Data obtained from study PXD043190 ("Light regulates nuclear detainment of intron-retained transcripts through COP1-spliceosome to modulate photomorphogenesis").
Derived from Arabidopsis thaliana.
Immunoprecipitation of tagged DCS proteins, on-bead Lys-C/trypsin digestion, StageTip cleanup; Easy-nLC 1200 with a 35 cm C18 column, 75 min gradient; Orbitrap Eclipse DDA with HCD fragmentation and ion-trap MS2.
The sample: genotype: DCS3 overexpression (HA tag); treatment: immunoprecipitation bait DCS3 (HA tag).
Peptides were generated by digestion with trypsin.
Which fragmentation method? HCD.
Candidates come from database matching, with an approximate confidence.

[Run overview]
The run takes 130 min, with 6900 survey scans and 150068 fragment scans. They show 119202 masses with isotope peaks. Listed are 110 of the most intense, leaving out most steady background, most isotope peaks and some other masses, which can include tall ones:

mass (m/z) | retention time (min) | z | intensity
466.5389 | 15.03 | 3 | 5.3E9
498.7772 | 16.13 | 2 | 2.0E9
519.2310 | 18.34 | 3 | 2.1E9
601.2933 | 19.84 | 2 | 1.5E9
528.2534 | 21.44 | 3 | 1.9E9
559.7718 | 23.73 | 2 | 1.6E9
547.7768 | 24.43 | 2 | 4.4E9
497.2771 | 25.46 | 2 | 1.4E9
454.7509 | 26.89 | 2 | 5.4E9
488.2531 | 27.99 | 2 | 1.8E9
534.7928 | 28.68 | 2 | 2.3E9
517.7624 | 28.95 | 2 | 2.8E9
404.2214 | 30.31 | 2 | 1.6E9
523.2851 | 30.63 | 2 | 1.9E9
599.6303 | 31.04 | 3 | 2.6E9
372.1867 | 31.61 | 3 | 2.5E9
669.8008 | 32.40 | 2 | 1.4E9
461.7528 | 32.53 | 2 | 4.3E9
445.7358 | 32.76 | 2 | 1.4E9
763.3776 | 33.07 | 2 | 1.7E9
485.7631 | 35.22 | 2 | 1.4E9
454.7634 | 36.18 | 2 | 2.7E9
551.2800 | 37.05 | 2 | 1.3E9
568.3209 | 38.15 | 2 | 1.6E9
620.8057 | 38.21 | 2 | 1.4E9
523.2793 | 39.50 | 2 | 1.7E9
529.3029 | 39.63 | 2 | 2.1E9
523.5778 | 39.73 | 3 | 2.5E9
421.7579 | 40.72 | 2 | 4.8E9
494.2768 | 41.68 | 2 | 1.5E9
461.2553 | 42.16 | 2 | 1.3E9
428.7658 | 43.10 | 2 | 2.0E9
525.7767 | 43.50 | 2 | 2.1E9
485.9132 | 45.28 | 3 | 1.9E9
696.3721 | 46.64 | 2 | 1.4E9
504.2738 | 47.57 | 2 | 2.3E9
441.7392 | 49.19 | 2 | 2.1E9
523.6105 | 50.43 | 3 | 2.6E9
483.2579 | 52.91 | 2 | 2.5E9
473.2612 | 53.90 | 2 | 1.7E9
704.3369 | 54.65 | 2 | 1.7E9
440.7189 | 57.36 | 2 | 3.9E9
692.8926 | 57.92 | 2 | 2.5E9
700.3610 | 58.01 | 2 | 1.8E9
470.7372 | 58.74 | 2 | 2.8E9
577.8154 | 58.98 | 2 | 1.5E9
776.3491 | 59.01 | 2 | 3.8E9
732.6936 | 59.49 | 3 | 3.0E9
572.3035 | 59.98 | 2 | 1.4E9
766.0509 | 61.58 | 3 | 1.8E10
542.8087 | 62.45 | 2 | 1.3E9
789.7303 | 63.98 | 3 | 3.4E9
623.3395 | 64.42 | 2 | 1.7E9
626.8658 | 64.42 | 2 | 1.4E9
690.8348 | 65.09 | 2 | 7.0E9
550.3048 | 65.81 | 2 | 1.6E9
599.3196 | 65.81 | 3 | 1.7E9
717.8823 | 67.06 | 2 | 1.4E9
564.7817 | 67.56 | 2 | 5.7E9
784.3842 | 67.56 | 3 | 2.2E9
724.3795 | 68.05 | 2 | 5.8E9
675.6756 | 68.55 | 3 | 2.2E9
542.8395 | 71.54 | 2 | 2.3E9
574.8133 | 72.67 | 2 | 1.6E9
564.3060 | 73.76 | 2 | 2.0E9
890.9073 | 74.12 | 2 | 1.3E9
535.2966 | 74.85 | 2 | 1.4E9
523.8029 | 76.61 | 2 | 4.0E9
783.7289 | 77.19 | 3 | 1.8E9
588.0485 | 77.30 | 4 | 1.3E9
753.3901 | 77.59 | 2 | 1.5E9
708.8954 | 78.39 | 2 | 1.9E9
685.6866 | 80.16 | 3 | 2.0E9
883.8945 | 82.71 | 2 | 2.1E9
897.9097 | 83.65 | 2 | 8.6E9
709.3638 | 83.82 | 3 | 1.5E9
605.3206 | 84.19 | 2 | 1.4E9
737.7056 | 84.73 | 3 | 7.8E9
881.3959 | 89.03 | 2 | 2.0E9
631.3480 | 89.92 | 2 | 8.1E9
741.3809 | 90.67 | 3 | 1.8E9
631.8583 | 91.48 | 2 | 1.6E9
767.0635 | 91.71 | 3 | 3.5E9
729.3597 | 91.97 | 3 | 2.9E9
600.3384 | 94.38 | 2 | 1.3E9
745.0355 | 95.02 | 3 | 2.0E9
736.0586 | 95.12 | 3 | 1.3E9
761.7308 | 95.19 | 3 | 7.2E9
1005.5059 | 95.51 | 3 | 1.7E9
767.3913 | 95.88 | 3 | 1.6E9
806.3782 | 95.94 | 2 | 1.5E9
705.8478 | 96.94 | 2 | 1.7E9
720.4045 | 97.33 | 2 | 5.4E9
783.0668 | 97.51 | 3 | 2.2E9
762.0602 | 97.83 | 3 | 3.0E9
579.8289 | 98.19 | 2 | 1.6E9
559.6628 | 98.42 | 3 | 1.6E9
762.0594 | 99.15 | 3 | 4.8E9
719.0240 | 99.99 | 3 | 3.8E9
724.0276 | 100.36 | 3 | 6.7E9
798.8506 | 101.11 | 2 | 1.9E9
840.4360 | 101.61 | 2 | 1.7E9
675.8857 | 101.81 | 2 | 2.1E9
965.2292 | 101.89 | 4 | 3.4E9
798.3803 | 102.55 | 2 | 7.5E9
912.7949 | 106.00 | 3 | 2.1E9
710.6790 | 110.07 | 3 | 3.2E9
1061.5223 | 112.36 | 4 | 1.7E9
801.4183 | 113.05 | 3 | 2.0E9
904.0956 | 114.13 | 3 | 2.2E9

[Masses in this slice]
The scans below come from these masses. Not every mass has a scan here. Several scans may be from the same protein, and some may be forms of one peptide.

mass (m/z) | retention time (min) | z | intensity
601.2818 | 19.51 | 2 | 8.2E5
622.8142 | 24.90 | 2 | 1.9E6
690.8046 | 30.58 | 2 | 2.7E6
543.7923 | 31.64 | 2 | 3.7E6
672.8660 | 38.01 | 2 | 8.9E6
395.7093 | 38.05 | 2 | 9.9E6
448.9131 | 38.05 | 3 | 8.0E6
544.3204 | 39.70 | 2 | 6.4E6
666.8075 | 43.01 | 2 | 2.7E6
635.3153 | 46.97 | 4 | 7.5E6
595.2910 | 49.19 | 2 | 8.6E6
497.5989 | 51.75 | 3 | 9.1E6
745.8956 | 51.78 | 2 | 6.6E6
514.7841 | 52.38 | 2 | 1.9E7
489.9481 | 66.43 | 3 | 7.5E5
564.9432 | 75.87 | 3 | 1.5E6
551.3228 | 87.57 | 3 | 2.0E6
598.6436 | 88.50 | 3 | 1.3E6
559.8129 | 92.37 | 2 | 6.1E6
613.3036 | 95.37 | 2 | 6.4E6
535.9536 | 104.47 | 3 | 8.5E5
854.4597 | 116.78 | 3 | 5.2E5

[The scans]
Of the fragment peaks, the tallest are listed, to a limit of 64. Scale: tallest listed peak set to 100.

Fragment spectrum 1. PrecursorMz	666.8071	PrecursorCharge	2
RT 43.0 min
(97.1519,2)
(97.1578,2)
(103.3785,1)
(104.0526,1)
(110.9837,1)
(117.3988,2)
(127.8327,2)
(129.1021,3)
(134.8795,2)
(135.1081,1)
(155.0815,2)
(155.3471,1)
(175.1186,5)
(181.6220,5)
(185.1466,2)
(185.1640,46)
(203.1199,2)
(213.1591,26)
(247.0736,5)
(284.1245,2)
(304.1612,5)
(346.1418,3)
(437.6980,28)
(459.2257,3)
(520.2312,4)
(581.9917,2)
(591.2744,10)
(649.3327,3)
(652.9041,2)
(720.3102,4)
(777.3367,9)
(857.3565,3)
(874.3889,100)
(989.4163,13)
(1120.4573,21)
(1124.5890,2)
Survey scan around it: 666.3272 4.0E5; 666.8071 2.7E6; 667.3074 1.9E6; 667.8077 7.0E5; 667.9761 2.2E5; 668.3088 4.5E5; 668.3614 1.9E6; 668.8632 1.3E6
Suggested sequence: LVMDPGEASEER
Estimated confidence: 99%
Protein: Autophagy-related protein 101 (ATG101, F4K265)
Interpreted peaks: 175.1186 is y1, 304.1612 is y2, 520.2312 is y4, 591.2744 is y5, 720.3102 is y6, 777.3367 is y7, 874.3889 is y8, 437.6980 is y8(2+), 989.4163 is y9, 1120.4573 is y10, 213.1591 is b2, 459.2257 is b4, 857.3565 is y8-17, 185.1640 is a2, 155.0815 is internal PG, 247.0736 is internal MD, 284.1245 is internal PGE, 346.1418 is internal VMD, 104.0526 is M immonium

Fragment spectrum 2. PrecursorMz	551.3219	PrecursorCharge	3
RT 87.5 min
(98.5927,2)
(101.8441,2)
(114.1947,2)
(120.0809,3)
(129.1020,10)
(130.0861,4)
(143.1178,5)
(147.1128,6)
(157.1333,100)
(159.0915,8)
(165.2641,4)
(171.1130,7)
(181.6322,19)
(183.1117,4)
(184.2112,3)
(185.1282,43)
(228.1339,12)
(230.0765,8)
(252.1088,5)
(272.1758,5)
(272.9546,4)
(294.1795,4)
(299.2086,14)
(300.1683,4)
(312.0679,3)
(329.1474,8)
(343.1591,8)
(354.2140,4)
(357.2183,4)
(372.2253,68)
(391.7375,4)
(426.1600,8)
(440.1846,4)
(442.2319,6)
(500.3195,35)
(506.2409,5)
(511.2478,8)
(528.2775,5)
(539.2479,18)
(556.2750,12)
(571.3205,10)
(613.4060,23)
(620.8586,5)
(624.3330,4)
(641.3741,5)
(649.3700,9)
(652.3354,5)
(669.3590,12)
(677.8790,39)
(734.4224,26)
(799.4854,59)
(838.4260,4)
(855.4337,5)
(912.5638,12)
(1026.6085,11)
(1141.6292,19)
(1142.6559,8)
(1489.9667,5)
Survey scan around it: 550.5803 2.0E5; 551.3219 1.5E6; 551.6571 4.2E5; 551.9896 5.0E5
Suggested sequence: AILGGVDNIWIKPGAK
Estimated confidence: 99%
Protein: rRNA 2'-O-methyltransferase fibrillarin 1 (FIB1, Q9FEF8) (or a close relative)
Interpreted peaks: 147.1128 is y1, 372.2253 is y4, 500.3195 is y5, 613.4060 is y6, 799.4854 is y7, 912.5638 is y8, 1026.6085 is y9, 1141.6292 is y10, 571.3205 is y10(2+), 620.8586 is y11(2+), 649.3700 is y12(2+), 677.8790 is y13(2+), 734.4224 is y14(2+), 185.1282 is b2, 129.1020 is y1-18, 130.0861 is y1-17, 354.2140 is y4-18, 391.7375 is y7-17(2+), 669.3590 is y13-17(2+), 157.1333 is a2, 143.1178 is internal LG-28, 171.1130 is internal LG, 228.1339 is internal NI, 230.0765 is internal DN, 272.1758 is internal IW-28, 300.1683 is internal IW, 329.1474 is internal VDN, 343.1591 is internal DNI, 442.2319 is internal VDNI, 159.0915 is W immonium

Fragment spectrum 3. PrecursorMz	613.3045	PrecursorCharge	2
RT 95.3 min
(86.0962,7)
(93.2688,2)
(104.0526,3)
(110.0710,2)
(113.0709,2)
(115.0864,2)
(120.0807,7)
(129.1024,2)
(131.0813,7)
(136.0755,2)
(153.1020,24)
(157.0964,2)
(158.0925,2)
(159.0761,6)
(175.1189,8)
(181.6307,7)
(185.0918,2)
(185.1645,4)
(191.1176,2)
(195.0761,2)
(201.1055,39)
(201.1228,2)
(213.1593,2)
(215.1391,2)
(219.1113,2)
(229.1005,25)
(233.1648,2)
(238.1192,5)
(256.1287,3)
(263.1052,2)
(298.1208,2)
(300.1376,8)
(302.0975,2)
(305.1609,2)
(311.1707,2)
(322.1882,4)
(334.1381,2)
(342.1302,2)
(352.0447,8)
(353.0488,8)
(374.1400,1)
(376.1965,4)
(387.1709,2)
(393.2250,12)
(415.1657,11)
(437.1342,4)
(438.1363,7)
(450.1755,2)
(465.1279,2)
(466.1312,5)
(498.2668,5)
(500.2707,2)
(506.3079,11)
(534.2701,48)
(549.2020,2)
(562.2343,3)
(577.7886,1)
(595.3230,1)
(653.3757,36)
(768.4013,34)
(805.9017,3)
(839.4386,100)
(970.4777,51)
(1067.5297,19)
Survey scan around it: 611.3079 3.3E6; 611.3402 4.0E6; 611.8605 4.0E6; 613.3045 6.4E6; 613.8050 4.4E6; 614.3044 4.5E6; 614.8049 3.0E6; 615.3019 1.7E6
Suggested sequence: ASPMADFIAFR
Estimated confidence: 99%
Protein: Long chain acyl-CoA synthetase 1 (LACS1, O22898)
Interpreted peaks: 175.1189 is y1, 322.1882 is y2, 393.2250 is y3, 506.3079 is y4, 653.3757 is y5, 768.4013 is y6, 839.4386 is y7, 970.4777 is y8, 1067.5297 is y9, 534.2701 is y9(2+), 577.7886 is y10(2+), 159.0761 is b2, 256.1287 is b3, 387.1709 is b4, 158.0925 is y1-17, 305.1609 is y2-17, 376.1965 is y3-17, 238.1192 is b3-18, 131.0813 is a2, 157.0964 is internal SP-28, 185.0918 is internal SP, 191.1176 is internal AF-28, 201.1055 is internal PM-28, 219.1113 is internal AF, 229.1005 is internal PM, 300.1376 is internal PMA, 334.1381 is internal ADF, 415.1657 is internal PMAD, 562.2343 is internal PMADF, 86.0962 is L/I immonium, 104.0526 is M immonium, 120.0807 is F immonium

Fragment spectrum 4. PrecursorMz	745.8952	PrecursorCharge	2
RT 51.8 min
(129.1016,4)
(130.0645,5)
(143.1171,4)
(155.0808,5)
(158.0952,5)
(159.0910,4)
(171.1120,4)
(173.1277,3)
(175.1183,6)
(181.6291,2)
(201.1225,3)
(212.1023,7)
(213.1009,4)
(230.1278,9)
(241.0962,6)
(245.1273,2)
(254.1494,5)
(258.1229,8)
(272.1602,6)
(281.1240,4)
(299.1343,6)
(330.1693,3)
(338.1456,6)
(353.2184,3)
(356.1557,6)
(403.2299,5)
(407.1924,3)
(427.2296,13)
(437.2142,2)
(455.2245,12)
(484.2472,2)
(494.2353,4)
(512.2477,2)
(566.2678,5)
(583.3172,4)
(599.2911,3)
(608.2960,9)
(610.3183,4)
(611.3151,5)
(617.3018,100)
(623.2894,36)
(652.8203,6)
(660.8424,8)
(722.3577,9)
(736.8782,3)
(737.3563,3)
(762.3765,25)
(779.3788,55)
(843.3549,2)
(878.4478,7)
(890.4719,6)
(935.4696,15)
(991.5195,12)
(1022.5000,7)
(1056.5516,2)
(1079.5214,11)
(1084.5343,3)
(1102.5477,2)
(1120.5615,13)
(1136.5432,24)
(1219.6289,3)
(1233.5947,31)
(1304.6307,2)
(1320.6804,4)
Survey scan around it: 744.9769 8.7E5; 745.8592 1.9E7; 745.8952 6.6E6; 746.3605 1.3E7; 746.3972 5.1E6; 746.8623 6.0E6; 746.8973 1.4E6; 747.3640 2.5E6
Suggested sequence: AVTVETKPFDVER
Estimated confidence: 99%
Protein: Long chain acyl-CoA synthetase 1 (LACS1, O22898)
Interpreted peaks: 175.1183 is y1, 403.2299 is y3, 762.3765 is y6, 890.4719 is y7, 991.5195 is y8, 1120.5615 is y9, 1219.6289 is y10, 610.3183 is y10(2+), 1320.6804 is y11, 660.8424 is y11(2+), 171.1120 is b2, 272.1602 is b3, 1102.5477 is y9-18, 254.1494 is b3-18, 353.2184 is b4-18, 143.1171 is a2
Apparently also in the isolation window: WAPGGSGVGVGGGGGYR/2 at m/z 745.86, with 258.1229 is b2, 566.2678 is y6, 623.2894 is y7, 722.3577 is y8, 779.3788 is y9, 878.4478 is y10, 935.4696 is y11, 1022.5000 is y12, 1079.5214 is y13, 1136.5432 is y14, 1233.5947 is y15, 1304.6307 is y16

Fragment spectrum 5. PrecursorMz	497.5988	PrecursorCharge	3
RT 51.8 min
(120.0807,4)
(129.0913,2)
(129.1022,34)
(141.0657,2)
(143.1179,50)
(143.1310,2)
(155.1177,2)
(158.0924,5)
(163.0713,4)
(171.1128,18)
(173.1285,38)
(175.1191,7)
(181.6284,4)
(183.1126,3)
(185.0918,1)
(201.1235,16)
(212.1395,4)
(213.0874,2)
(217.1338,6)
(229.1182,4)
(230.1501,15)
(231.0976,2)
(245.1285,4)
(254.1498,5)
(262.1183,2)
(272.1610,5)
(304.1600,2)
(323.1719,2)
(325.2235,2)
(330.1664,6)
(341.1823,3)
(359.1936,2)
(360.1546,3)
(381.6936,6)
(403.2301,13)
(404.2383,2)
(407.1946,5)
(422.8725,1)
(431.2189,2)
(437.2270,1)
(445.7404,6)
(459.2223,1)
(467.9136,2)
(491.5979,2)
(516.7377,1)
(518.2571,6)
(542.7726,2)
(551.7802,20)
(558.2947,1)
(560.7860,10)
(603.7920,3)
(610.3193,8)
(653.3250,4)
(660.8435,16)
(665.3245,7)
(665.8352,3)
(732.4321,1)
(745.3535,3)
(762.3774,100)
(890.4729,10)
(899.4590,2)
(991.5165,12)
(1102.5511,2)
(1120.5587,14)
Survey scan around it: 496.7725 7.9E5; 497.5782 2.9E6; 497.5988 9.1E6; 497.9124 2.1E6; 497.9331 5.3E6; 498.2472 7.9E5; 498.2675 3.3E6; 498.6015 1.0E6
Same neutral mass as scan 4, at another charge and at about the same time. The peaks in common include scan 4's y1, y3, y6, y7, y8, y9, y10(2+) and y11(2+).
Suggested sequence: AVTVETKPFDVER
Estimated confidence: 99%
Protein: Long chain acyl-CoA synthetase 1 (LACS1, O22898)
Interpreted peaks: 175.1191 is y1, 304.1600 is y2, 403.2301 is y3, 518.2571 is y4, 665.3245 is y5, 762.3774 is y6, 381.6936 is y6(2+), 890.4729 is y7, 445.7404 is y7(2+), 991.5165 is y8, 1120.5587 is y9, 560.7860 is y9(2+), 610.3193 is y10(2+), 660.8435 is y11(2+), 171.1128 is b2, 272.1610 is b3, 158.0924 is y1-17, 745.3535 is y6-17, 437.2270 is y7-17(2+), 1102.5511 is y9-18, 551.7802 is y9-18(2+), 254.1498 is b3-18, 143.1179 is a2, 491.5979 is prec-18(3+), 173.1285 is internal VT-28, 183.1126 is internal VT-18, 201.1235 is internal VT, 212.1395 is internal TK-18, 213.0874 is internal ET-18, 217.1338 is internal PF-28, 229.1182 is internal VE, 230.1501 is internal TK, 231.0976 is internal ET, 245.1285 is internal PF, 330.1664 is internal TVE, 341.1823 is internal ETK-18, 359.1936 is internal ETK, 360.1546 is internal PFD, 459.2223 is internal PFDV, 120.0807 is F immonium

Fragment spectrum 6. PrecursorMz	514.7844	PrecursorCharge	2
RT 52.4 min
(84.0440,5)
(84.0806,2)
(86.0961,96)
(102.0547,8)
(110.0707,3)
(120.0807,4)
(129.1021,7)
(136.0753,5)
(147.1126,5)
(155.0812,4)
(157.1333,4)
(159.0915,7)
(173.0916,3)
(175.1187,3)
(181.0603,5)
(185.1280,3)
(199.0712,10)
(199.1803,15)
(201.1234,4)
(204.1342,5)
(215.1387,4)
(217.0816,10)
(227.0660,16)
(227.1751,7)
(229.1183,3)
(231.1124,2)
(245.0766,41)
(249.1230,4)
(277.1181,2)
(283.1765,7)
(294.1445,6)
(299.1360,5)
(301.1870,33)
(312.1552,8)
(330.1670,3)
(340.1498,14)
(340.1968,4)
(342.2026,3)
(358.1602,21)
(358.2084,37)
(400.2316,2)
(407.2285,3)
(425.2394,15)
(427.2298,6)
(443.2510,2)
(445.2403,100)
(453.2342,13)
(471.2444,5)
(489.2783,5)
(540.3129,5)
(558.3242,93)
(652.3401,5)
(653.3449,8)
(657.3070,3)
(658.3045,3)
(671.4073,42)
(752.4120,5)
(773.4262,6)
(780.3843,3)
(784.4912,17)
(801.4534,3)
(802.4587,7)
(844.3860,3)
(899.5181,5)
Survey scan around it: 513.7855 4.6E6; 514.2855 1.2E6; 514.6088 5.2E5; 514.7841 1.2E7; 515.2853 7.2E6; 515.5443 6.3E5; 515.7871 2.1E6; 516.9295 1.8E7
Suggested sequence: unknown

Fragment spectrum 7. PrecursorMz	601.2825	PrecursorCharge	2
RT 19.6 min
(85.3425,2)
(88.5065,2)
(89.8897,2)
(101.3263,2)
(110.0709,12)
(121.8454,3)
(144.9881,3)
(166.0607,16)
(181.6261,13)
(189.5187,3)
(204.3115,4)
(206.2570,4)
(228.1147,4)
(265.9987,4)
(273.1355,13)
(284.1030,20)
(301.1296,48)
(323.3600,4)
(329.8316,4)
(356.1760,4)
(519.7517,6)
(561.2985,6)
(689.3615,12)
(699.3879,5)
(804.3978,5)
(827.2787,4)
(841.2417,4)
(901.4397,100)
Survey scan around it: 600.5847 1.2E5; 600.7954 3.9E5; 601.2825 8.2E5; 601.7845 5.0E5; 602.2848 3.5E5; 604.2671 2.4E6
Suggested sequence: YHPDVSAQER
Estimated confidence: 90%
Protein: Nuclear pore complex protein NUP93B (NUP93B, F4J284)
Interpreted peaks: 689.3615 is y6, 804.3978 is y7, 901.4397 is y8, 519.7517 is y9(2+), 301.1296 is b2, 273.1355 is a2, 110.0709 is H immonium

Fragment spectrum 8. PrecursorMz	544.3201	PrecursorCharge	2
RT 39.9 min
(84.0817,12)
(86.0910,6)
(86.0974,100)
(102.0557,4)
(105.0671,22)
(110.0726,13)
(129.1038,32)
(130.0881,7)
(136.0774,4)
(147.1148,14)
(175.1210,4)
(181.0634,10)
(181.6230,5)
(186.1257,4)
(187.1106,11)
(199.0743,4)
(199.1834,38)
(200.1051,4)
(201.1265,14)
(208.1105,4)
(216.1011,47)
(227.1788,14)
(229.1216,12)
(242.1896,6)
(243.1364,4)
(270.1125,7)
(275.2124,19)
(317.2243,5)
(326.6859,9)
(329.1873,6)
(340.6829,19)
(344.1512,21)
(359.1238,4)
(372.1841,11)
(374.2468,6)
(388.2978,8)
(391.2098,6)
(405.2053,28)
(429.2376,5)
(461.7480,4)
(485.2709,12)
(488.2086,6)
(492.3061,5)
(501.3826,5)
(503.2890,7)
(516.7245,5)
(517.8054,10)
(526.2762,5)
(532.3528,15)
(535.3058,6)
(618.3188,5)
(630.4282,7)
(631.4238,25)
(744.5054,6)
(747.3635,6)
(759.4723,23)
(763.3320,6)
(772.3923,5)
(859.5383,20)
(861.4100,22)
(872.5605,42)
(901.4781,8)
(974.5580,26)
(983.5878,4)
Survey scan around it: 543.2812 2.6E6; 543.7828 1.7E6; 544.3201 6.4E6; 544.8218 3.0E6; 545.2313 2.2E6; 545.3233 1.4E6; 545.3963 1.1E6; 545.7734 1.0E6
Suggested sequence: IDDIVSGIKK
Estimated confidence: 99%
Protein: T-complex protein 1 subunit gamma (CCT3, Q84WV1)
Interpreted peaks: 147.1148 is y1, 275.2124 is y2, 388.2978 is y3, 532.3528 is y5, 631.4238 is y6, 744.5054 is y7, 859.5383 is y8, 974.5580 is y9, 229.1216 is b2, 344.1512 is b3, 129.1038 is y1-18, 130.0881 is y1-17, 201.1265 is a2, 84.0817 is K-17 immonium, 86.0974 is L/I immonium

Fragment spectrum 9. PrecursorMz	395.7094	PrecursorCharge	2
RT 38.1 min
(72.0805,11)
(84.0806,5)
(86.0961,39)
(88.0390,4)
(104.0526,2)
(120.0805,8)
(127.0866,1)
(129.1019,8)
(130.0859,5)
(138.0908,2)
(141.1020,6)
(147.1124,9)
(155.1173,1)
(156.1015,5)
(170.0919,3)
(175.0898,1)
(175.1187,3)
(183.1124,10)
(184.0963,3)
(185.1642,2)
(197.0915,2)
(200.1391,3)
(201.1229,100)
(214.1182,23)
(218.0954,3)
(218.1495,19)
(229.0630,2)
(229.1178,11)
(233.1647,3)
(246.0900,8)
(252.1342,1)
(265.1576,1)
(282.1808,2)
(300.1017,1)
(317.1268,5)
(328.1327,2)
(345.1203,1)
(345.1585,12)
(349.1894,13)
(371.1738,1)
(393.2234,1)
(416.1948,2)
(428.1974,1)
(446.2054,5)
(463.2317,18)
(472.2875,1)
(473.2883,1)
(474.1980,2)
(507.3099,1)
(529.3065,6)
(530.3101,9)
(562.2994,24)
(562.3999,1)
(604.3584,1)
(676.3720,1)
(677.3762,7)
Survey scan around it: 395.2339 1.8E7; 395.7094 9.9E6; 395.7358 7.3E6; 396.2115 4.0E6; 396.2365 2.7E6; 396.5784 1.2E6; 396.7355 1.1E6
Suggested sequence: DLVNMAK
Estimated confidence: 85%
Protein: rRNA 2'-O-methyltransferase fibrillarin 1 (FIB1, Q9FEF8) (or a close relative)
Interpreted peaks: 147.1124 is y1, 218.1495 is y2, 349.1894 is y3, 463.2317 is y4, 562.2994 is y5, 229.1178 is b2, 129.1019 is y1-18, 130.0859 is y1-17, 200.1391 is y2-18, 446.2054 is y4-17, 88.0390 is a1, 201.1229 is a2, 214.1182 is internal VN, 218.0954 is internal NM-28, 246.0900 is internal NM, 317.1268 is internal NMA, 345.1585 is internal VNM, 416.1948 is internal VNMA, 72.0805 is V immonium, 84.0806 is K-17 immonium, 86.0961 is L/I immonium, 104.0526 is M immonium

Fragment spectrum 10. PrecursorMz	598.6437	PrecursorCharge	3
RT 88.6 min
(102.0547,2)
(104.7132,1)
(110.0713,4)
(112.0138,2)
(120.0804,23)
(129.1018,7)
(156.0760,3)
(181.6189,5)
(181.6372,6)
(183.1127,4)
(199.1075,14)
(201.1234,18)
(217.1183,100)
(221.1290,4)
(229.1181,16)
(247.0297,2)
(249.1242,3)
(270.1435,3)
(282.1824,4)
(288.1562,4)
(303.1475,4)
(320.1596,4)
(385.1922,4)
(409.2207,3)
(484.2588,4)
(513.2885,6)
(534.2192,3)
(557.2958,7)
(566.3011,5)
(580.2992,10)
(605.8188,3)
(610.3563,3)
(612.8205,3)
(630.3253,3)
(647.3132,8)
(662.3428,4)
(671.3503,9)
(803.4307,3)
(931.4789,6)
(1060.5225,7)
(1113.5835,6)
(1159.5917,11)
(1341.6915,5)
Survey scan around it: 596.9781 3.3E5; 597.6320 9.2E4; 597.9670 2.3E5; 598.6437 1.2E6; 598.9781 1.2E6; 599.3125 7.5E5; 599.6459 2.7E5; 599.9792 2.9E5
Suggested sequence: unknown

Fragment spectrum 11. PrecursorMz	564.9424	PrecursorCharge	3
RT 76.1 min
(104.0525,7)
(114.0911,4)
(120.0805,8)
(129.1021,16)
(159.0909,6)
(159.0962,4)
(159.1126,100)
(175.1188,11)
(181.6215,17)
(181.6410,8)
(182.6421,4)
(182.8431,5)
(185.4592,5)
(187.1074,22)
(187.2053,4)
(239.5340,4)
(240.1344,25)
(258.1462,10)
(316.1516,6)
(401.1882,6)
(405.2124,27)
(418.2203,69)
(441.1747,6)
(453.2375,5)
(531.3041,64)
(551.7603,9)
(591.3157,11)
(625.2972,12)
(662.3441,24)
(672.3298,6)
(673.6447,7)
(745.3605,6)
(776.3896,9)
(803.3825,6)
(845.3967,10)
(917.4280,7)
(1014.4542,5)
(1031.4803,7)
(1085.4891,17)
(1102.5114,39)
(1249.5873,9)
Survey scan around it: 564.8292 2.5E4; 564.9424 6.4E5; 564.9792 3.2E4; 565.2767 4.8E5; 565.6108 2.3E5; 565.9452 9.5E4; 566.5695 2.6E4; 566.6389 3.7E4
Suggested sequence: SVEKFPDNNMLGWR
Estimated confidence: 99%
Protein: Long chain acyl-CoA synthetase 1 (LACS1, O22898)
Interpreted peaks: 175.1188 is y1, 418.2203 is y3, 531.3041 is y4, 662.3441 is y5, 776.3896 is y6, 1102.5114 is y9, 551.7603 is y9(2+), 1249.5873 is y10, 625.2972 is y10(2+), 187.1074 is b2, 316.1516 is b3, 591.3157 is b5, 917.4280 is b8, 1031.4803 is b9, 401.1882 is y3-17, 1085.4891 is y9-17, 1014.4542 is b9-17, 159.1126 is a2, 240.1344 is internal EK-18, 258.1462 is internal EK, 405.2124 is internal EKF, 441.1747 is internal PDNN, 104.0525 is M immonium, 120.0805 is F immonium, 159.0909 is W immonium

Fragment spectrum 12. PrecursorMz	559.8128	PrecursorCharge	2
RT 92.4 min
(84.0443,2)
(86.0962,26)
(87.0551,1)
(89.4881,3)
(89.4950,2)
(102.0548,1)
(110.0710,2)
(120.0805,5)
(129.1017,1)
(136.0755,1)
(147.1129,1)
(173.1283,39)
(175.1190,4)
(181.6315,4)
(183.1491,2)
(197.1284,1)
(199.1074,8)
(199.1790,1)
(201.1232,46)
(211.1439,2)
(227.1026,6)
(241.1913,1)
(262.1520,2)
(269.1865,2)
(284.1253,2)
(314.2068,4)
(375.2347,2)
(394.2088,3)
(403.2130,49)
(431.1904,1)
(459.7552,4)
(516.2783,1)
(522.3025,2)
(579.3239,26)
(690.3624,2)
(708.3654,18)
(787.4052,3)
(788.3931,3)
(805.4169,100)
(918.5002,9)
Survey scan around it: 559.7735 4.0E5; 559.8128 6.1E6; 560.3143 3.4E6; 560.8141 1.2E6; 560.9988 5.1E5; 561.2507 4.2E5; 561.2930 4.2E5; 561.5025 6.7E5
Suggested sequence: SLLPEGFLSR
Estimated confidence: 99%
Protein: UDP-glycosyltransferase 88A1 (UGT88A1, Q9LK73)
Interpreted peaks: 175.1190 is y1, 262.1520 is y2, 375.2347 is y3, 522.3025 is y4, 579.3239 is y5, 708.3654 is y6, 805.4169 is y7, 403.2130 is y7(2+), 918.5002 is y8, 459.7552 is y8(2+), 201.1232 is b2, 314.2068 is b3, 690.3624 is y6-18, 787.4052 is y7-18, 788.3931 is y7-17, 394.2088 is y7-18(2+), 173.1283 is a2, 183.1491 is internal LP-28, 199.1074 is internal PE-28, 211.1439 is internal LP, 227.1026 is internal PE, 284.1253 is internal PEG, 431.1904 is internal PEGF, 84.0443 is E-18 immonium, 86.0962 is L/I immonium, 102.0548 is E immonium, 120.0805 is F immonium

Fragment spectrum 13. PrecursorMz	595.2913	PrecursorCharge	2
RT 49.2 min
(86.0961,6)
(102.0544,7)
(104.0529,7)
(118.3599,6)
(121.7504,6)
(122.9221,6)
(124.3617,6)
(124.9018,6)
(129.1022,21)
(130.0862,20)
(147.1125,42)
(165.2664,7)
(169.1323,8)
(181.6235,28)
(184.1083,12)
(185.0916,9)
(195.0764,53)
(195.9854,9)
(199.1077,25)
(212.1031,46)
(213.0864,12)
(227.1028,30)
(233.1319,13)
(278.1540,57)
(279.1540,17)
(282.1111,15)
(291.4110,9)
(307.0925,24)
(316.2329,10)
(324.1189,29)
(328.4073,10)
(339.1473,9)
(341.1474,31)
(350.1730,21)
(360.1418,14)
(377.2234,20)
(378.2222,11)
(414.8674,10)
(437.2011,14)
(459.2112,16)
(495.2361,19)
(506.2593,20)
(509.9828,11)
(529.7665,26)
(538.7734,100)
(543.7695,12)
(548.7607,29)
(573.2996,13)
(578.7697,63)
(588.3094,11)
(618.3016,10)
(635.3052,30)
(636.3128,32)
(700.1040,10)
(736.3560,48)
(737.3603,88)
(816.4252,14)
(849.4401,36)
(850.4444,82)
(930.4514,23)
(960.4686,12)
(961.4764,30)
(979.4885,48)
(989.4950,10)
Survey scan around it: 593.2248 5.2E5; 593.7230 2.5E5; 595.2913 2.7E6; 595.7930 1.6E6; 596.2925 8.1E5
Suggested sequence: NPELTEEVMK
Estimated confidence: 99%
Protein: Long chain acyl-CoA synthetase 1 (LACS1, O22898)
Interpreted peaks: 147.1125 is y1, 278.1540 is y2, 377.2234 is y3, 506.2593 is y4, 635.3052 is y5, 736.3560 is y6, 849.4401 is y7, 212.1031 is b2, 341.1474 is b3, 129.1022 is y1-18, 130.0862 is y1-17, 960.4686 is y8-18, 529.7665 is y9-17(2+), 195.0764 is b2-17, 324.1189 is b3-17, 437.2011 is b4-17, 184.1083 is a2, 360.1418 is internal TEE, 459.2112 is internal TEEV, 86.0961 is L/I immonium, 102.0544 is E immonium, 104.0529 is M immonium

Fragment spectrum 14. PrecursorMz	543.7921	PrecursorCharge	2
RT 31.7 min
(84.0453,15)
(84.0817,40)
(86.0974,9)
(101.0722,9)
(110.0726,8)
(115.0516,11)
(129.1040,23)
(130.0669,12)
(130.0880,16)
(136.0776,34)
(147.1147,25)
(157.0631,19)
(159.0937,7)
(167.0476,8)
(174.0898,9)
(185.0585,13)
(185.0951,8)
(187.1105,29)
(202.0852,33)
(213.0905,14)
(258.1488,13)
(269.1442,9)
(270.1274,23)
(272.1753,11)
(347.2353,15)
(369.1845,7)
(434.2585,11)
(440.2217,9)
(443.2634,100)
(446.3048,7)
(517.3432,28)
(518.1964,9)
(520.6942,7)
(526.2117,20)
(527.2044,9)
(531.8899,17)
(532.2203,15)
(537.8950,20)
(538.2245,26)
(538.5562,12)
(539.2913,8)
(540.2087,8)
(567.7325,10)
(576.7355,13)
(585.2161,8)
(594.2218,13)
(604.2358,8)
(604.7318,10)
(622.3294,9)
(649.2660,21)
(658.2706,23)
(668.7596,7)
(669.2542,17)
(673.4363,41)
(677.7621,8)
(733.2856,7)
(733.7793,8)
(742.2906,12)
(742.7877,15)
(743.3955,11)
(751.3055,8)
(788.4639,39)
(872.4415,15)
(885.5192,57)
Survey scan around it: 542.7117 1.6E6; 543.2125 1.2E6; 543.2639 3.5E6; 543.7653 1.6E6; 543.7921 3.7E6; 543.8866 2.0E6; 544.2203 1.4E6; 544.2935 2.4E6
Suggested sequence: SNPDGVAVTVK
Estimated confidence: 99%
Protein: CENP-V/GFA domain-containing protein (AN1_LOCUS22472, A0A654G1T2)
Interpreted peaks: 147.1147 is y1, 347.2353 is y3, 446.3048 is y4, 517.3432 is y5, 673.4363 is y7, 788.4639 is y8, 885.5192 is y9, 443.2634 is y9(2+), 202.0852 is b2, 129.1040 is y1-18, 130.0880 is y1-17, 434.2585 is y9-18(2+), 185.0585 is b2-17, 174.0898 is a2, 369.1845 is internal PDGV, 440.2217 is internal PDGVA, 539.2913 is internal PDGVAV, 84.0817 is K-17 immonium

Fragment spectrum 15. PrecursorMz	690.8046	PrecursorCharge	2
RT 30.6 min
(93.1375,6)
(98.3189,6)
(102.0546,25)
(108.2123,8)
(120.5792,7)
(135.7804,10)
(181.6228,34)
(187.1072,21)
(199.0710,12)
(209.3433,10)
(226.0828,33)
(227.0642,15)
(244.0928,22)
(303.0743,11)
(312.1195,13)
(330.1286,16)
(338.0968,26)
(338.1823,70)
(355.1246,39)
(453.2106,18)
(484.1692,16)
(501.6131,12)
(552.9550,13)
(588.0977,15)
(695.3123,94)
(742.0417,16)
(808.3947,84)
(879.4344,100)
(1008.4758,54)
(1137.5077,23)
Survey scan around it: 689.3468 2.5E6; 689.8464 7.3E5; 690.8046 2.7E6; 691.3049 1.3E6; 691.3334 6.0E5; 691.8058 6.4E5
Suggested sequence: ENEEALNQDYR
Estimated confidence: 99%
Protein: At2g27140 (At2g27140, Q9ZVC6)
Interpreted peaks: 338.1823 is y2, 453.2106 is y3, 695.3123 is y5, 808.3947 is y6, 879.4344 is y7, 1008.4758 is y8, 1137.5077 is y9, 244.0928 is b2, 226.0828 is b2-18, 227.0642 is b2-17, 355.1246 is b3-18, 484.1692 is b4-18, 102.0546 is a1, 312.1195 is internal EEA-18, 330.1286 is internal EEA

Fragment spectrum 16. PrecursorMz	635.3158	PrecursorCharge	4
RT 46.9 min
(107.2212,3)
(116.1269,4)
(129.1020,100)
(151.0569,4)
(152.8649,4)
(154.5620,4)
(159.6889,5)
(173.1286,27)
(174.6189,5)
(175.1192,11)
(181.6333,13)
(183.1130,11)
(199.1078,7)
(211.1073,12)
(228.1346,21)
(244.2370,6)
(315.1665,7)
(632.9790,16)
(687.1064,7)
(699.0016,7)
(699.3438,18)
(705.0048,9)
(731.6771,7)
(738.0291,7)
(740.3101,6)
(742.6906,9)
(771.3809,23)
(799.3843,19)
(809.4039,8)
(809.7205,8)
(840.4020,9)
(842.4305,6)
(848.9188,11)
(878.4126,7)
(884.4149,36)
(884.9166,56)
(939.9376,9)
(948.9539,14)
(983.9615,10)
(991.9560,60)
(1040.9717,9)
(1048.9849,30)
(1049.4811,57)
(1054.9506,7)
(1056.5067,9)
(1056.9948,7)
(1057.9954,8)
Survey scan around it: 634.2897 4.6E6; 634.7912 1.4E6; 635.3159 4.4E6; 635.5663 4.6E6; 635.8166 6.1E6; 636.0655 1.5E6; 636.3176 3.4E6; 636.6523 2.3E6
Suggested sequence: unassigned

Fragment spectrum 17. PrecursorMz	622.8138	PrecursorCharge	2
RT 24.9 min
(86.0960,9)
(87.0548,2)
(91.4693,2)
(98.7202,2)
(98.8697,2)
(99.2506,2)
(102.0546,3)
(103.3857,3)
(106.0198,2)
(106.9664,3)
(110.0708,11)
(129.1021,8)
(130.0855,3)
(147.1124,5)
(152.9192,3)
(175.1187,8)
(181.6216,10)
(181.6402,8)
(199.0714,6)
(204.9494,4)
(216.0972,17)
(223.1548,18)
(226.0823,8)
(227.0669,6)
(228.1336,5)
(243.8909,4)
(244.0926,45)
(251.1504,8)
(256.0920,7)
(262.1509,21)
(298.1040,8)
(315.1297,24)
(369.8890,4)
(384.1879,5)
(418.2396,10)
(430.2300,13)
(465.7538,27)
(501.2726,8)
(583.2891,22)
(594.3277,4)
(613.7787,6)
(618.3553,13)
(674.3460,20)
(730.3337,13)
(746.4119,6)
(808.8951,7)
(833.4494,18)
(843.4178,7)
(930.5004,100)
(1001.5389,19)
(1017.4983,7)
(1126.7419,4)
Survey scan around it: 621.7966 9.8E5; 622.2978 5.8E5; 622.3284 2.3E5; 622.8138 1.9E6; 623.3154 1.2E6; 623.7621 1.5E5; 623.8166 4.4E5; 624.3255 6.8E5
Suggested sequence: NEAPSQSIAATR
Estimated confidence: 99%
Protein: Nuclear pore complex protein NUP93B (NUP93B, F4J284) (or a close relative)
Interpreted peaks: 175.1187 is y1, 418.2396 is y4, 618.3553 is y6, 746.4119 is y7, 833.4494 is y8, 930.5004 is y9, 465.7538 is y9(2+), 1001.5389 is y10, 501.2726 is y10(2+), 244.0926 is b2, 315.1297 is b3, 226.0823 is b2-18, 227.0669 is b2-17, 298.1040 is b3-17, 87.0548 is a1, 216.0972 is a2, 384.1879 is internal APSQ, 86.0960 is L/I immonium, 102.0546 is E immonium

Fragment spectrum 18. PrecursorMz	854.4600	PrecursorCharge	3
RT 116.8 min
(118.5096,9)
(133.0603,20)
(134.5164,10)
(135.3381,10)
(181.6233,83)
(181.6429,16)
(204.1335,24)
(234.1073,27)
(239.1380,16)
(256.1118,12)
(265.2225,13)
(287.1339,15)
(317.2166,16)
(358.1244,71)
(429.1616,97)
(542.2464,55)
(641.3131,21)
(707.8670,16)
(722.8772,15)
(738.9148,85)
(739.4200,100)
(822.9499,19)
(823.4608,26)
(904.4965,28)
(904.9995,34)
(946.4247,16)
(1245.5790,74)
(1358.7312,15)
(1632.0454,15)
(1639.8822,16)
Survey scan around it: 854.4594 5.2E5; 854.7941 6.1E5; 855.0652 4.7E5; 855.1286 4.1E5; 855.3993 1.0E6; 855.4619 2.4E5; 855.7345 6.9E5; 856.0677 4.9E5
Suggested sequence: [Acetyl]-GEEAIVLYPAPPIGHLVSMVELGK
Estimated confidence: 90%
Protein: UDP-glycosyltransferase 88A1 (UGT88A1, Q9LK73)
Interpreted peaks: 204.1335 is y2, 317.2166 is y3, 738.9148 is y14(2+), 822.9499 is y16(2+), 904.4965 is y17(2+), 358.1244 is b3, 429.1616 is b4, 542.2464 is b5, 641.3131 is b6, 739.4200 is y14(2+) isotope, 904.9995 is y17(2+) isotope

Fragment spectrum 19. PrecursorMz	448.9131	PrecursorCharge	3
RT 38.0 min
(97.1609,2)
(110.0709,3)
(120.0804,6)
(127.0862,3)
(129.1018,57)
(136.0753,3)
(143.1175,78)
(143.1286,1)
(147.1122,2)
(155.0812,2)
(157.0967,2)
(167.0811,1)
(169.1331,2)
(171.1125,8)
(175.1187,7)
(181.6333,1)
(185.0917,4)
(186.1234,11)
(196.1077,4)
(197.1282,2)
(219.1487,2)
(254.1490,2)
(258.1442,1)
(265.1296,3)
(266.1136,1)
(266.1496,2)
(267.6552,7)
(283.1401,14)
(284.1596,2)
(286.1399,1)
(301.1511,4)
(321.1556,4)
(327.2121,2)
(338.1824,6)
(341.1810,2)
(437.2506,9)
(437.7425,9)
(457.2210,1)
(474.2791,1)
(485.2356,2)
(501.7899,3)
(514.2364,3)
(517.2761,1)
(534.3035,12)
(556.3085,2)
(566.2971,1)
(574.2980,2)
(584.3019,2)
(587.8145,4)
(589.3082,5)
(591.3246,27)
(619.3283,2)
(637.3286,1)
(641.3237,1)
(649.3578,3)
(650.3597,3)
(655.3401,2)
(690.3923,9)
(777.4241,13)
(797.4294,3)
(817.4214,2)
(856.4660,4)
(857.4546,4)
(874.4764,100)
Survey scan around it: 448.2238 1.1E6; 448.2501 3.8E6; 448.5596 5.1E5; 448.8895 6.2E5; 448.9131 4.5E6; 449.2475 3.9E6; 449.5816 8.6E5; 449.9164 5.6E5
Suggested sequence: GIDGKPSVGPVYR
Estimated confidence: 99%
Protein: Long chain acyl-CoA synthetase 1 (LACS1, O22898)
Interpreted peaks: 175.1187 is y1, 338.1824 is y2, 437.2506 is y3, 534.3035 is y4, 267.6552 is y4(2+), 591.3246 is y5, 690.3923 is y6, 777.4241 is y7, 874.4764 is y8, 437.7425 is y8(2+), 501.7899 is y9(2+), 587.8145 is y11(2+), 171.1125 is b2, 286.1399 is b3, 655.3401 is b7, 321.1556 is y2-17, 517.2761 is y4-17, 574.2980 is y5-17, 856.4660 is y8-18, 857.4546 is y8-17, 637.3286 is b7-18, 143.1175 is a2, 258.1442 is a3, 127.0862 is internal GP-28, 129.1018 is internal VG-28, 155.0812 is internal GP, 157.0967 is internal VG, 167.0811 is internal PS-18, 169.1331 is internal PV-28, 185.0917 is internal PS, 186.1234 is internal GK, 197.1282 is internal PV, 254.1490 is internal VGP, 266.1496 is internal PSV-18, 284.1596 is internal PSV, 301.1511 is internal DGK, 341.1810 is internal PSVG, 136.0753 is Y immonium

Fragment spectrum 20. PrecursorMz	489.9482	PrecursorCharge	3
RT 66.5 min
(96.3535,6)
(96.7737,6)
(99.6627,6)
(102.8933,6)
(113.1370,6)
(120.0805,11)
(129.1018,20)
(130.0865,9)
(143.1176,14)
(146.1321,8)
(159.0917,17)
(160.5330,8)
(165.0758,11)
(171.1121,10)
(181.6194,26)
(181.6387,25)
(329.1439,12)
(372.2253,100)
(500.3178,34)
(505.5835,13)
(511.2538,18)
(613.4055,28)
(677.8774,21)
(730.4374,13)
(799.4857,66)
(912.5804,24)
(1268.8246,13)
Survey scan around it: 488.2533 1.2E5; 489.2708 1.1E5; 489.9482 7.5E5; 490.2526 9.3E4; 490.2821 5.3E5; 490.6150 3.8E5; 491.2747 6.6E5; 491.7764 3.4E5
Compared with scan 2, this peptide measures about 184.12 Da lighter. The peaks in common include that scan's y4, y5, y6, y7, y8 and y13(2+).
Suggested sequence: LGGVDNIWIKPGAK
Estimated confidence: 99%
Protein: rRNA 2'-O-methyltransferase fibrillarin 1 (FIB1, Q9FEF8) (or a close relative)
Interpreted peaks: 372.2253 is y4, 500.3178 is y5, 613.4055 is y6, 799.4857 is y7, 912.5804 is y8, 677.8774 is y13(2+), 171.1121 is b2, 129.1018 is y1-18, 130.0865 is y1-17, 143.1176 is a2, 329.1439 is internal VDN, 159.0917 is W immonium

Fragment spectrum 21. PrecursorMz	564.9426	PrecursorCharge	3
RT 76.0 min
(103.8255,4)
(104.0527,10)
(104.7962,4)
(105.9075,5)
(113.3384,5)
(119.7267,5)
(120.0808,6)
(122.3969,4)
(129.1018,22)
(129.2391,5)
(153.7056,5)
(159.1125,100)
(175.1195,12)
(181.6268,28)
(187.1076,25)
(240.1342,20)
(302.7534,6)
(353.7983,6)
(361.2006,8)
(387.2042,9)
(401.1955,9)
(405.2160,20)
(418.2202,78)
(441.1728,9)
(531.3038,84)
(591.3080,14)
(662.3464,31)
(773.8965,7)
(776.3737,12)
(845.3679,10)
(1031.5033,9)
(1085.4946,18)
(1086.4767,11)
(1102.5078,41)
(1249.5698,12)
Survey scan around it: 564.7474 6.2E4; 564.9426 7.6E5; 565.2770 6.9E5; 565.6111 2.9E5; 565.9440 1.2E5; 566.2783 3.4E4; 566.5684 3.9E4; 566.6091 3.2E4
The same precursor as scan 11 and at about the same time. Recurring here: that scan's b5, y1, y3, y4, y5, y6, y9 and y10.
Suggested sequence: SVEKFPDNNMLGWR
Estimated confidence: 99%
Protein: Long chain acyl-CoA synthetase 1 (LACS1, O22898)
Interpreted peaks: 175.1195 is y1, 361.2006 is y2, 418.2202 is y3, 531.3038 is y4, 662.3464 is y5, 776.3737 is y6, 1102.5078 is y9, 1249.5698 is y10, 187.1076 is b2, 591.3080 is b5, 401.1955 is y3-17, 1085.4946 is y9-17, 159.1125 is a2, 387.2042 is internal EKF-18, 405.2160 is internal EKF, 441.1728 is internal PDNN, 104.0527 is M immonium, 120.0808 is F immonium

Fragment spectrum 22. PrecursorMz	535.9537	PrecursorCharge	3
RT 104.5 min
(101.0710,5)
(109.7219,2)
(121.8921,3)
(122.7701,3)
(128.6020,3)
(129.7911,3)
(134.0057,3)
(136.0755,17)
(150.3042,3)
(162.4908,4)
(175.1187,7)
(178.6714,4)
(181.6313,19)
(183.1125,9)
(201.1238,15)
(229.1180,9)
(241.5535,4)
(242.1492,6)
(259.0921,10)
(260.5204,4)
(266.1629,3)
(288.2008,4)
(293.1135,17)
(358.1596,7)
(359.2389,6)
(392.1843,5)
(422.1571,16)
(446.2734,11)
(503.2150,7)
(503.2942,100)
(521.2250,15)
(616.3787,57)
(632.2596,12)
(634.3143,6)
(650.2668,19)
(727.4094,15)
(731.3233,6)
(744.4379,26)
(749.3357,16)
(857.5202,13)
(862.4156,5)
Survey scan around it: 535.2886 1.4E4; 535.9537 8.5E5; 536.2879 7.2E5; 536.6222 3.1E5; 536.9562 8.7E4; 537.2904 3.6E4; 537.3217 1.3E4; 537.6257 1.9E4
Suggested sequence: EVYEEVLQIGSALR
Estimated confidence: 99%
Protein: Long chain acyl-CoA synthetase 1 (LACS1, O22898)
Interpreted peaks: 175.1187 is y1, 288.2008 is y2, 359.2389 is y3, 446.2734 is y4, 503.2942 is y5, 616.3787 is y6, 744.4379 is y7, 857.5202 is y8, 229.1180 is b2, 392.1843 is b3, 521.2250 is b4, 650.2668 is b5, 749.3357 is b6, 862.4156 is b7, 727.4094 is y7-17, 503.2150 is b4-18, 632.2596 is b5-18, 731.3233 is b6-18, 201.1238 is a2, 242.1492 is internal LQ, 259.0921 is internal EE, 293.1135 is internal YE, 358.1596 is internal EEV, 422.1571 is internal YEE, 101.0710 is Q immonium, 136.0755 is Y immonium

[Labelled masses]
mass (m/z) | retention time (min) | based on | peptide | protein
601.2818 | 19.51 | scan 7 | YHPDVSAQER | NUP93B
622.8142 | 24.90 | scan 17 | NEAPSQSIAATR | NUP93B (or a close relative)
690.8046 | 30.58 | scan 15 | ENEEALNQDYR | At2g27140 (Q9ZVC6)
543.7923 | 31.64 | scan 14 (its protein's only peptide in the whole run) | SNPDGVAVTVK | CENP-V/GFA domain-containing protein (A0A654G1T2) (rests on one peptide)
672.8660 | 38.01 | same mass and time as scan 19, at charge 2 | GIDGKPSVGPVYR | LACS1
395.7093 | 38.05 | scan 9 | DLVNMAK | FIB1 (or a close relative)
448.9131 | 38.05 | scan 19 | GIDGKPSVGPVYR | LACS1
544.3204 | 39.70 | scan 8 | IDDIVSGIKK | CCT3
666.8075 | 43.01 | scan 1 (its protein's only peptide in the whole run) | LVMDPGEASEER | ATG101 (rests on one peptide)
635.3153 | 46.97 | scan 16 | not assigned | -
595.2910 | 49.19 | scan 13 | NPELTEEVMK | LACS1
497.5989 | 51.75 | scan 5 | AVTVETKPFDVER | LACS1
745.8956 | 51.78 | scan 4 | AVTVETKPFDVER | LACS1
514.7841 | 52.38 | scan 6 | not assigned | -
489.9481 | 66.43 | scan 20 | LGGVDNIWIKPGAK | FIB1 (or a close relative)
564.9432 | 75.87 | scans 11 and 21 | SVEKFPDNNMLGWR | LACS1
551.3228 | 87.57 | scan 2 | AILGGVDNIWIKPGAK | FIB1 (or a close relative)
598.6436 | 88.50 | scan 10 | not assigned | -
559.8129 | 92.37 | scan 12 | SLLPEGFLSR | UGT88A1
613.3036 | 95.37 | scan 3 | ASPMADFIAFR | LACS1
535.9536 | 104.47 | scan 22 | EVYEEVLQIGSALR | LACS1
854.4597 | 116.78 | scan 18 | [Acetyl]-GEEAIVLYPAPPIGHLVSMVELGK | UGT88A1

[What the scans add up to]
- Scans 2, 9 and 20: 3 peptides of rRNA 2'-O-methyltransferase fibrillarin 1 (FIB1, Q9FEF8). These scans cover residues 131-146 and 183-189 of its 308 residues. Each could also come from a close relative.
- Scans 3, 4, 5, 11, 13, 19, 21 and 22: 6 peptides of Long chain acyl-CoA synthetase 1 (LACS1, O22898). These scans cover residues 14-26, 51-64, 81-94, 365-375, 482-491 and 614-626 of its 660 residues.
- Scans 7 and 17: 2 peptides of Nuclear pore complex protein NUP93B (NUP93B, F4J284). These scans cover residues 54-65 and 733-742 of its 860 residues. 1 of the peptides could also come from a close relative.
- Scans 12 and 18: 2 peptides of UDP-glycosyltransferase 88A1 (UGT88A1, Q9LK73). These scans cover residues 2-25 and 321-330 of its 462 residues.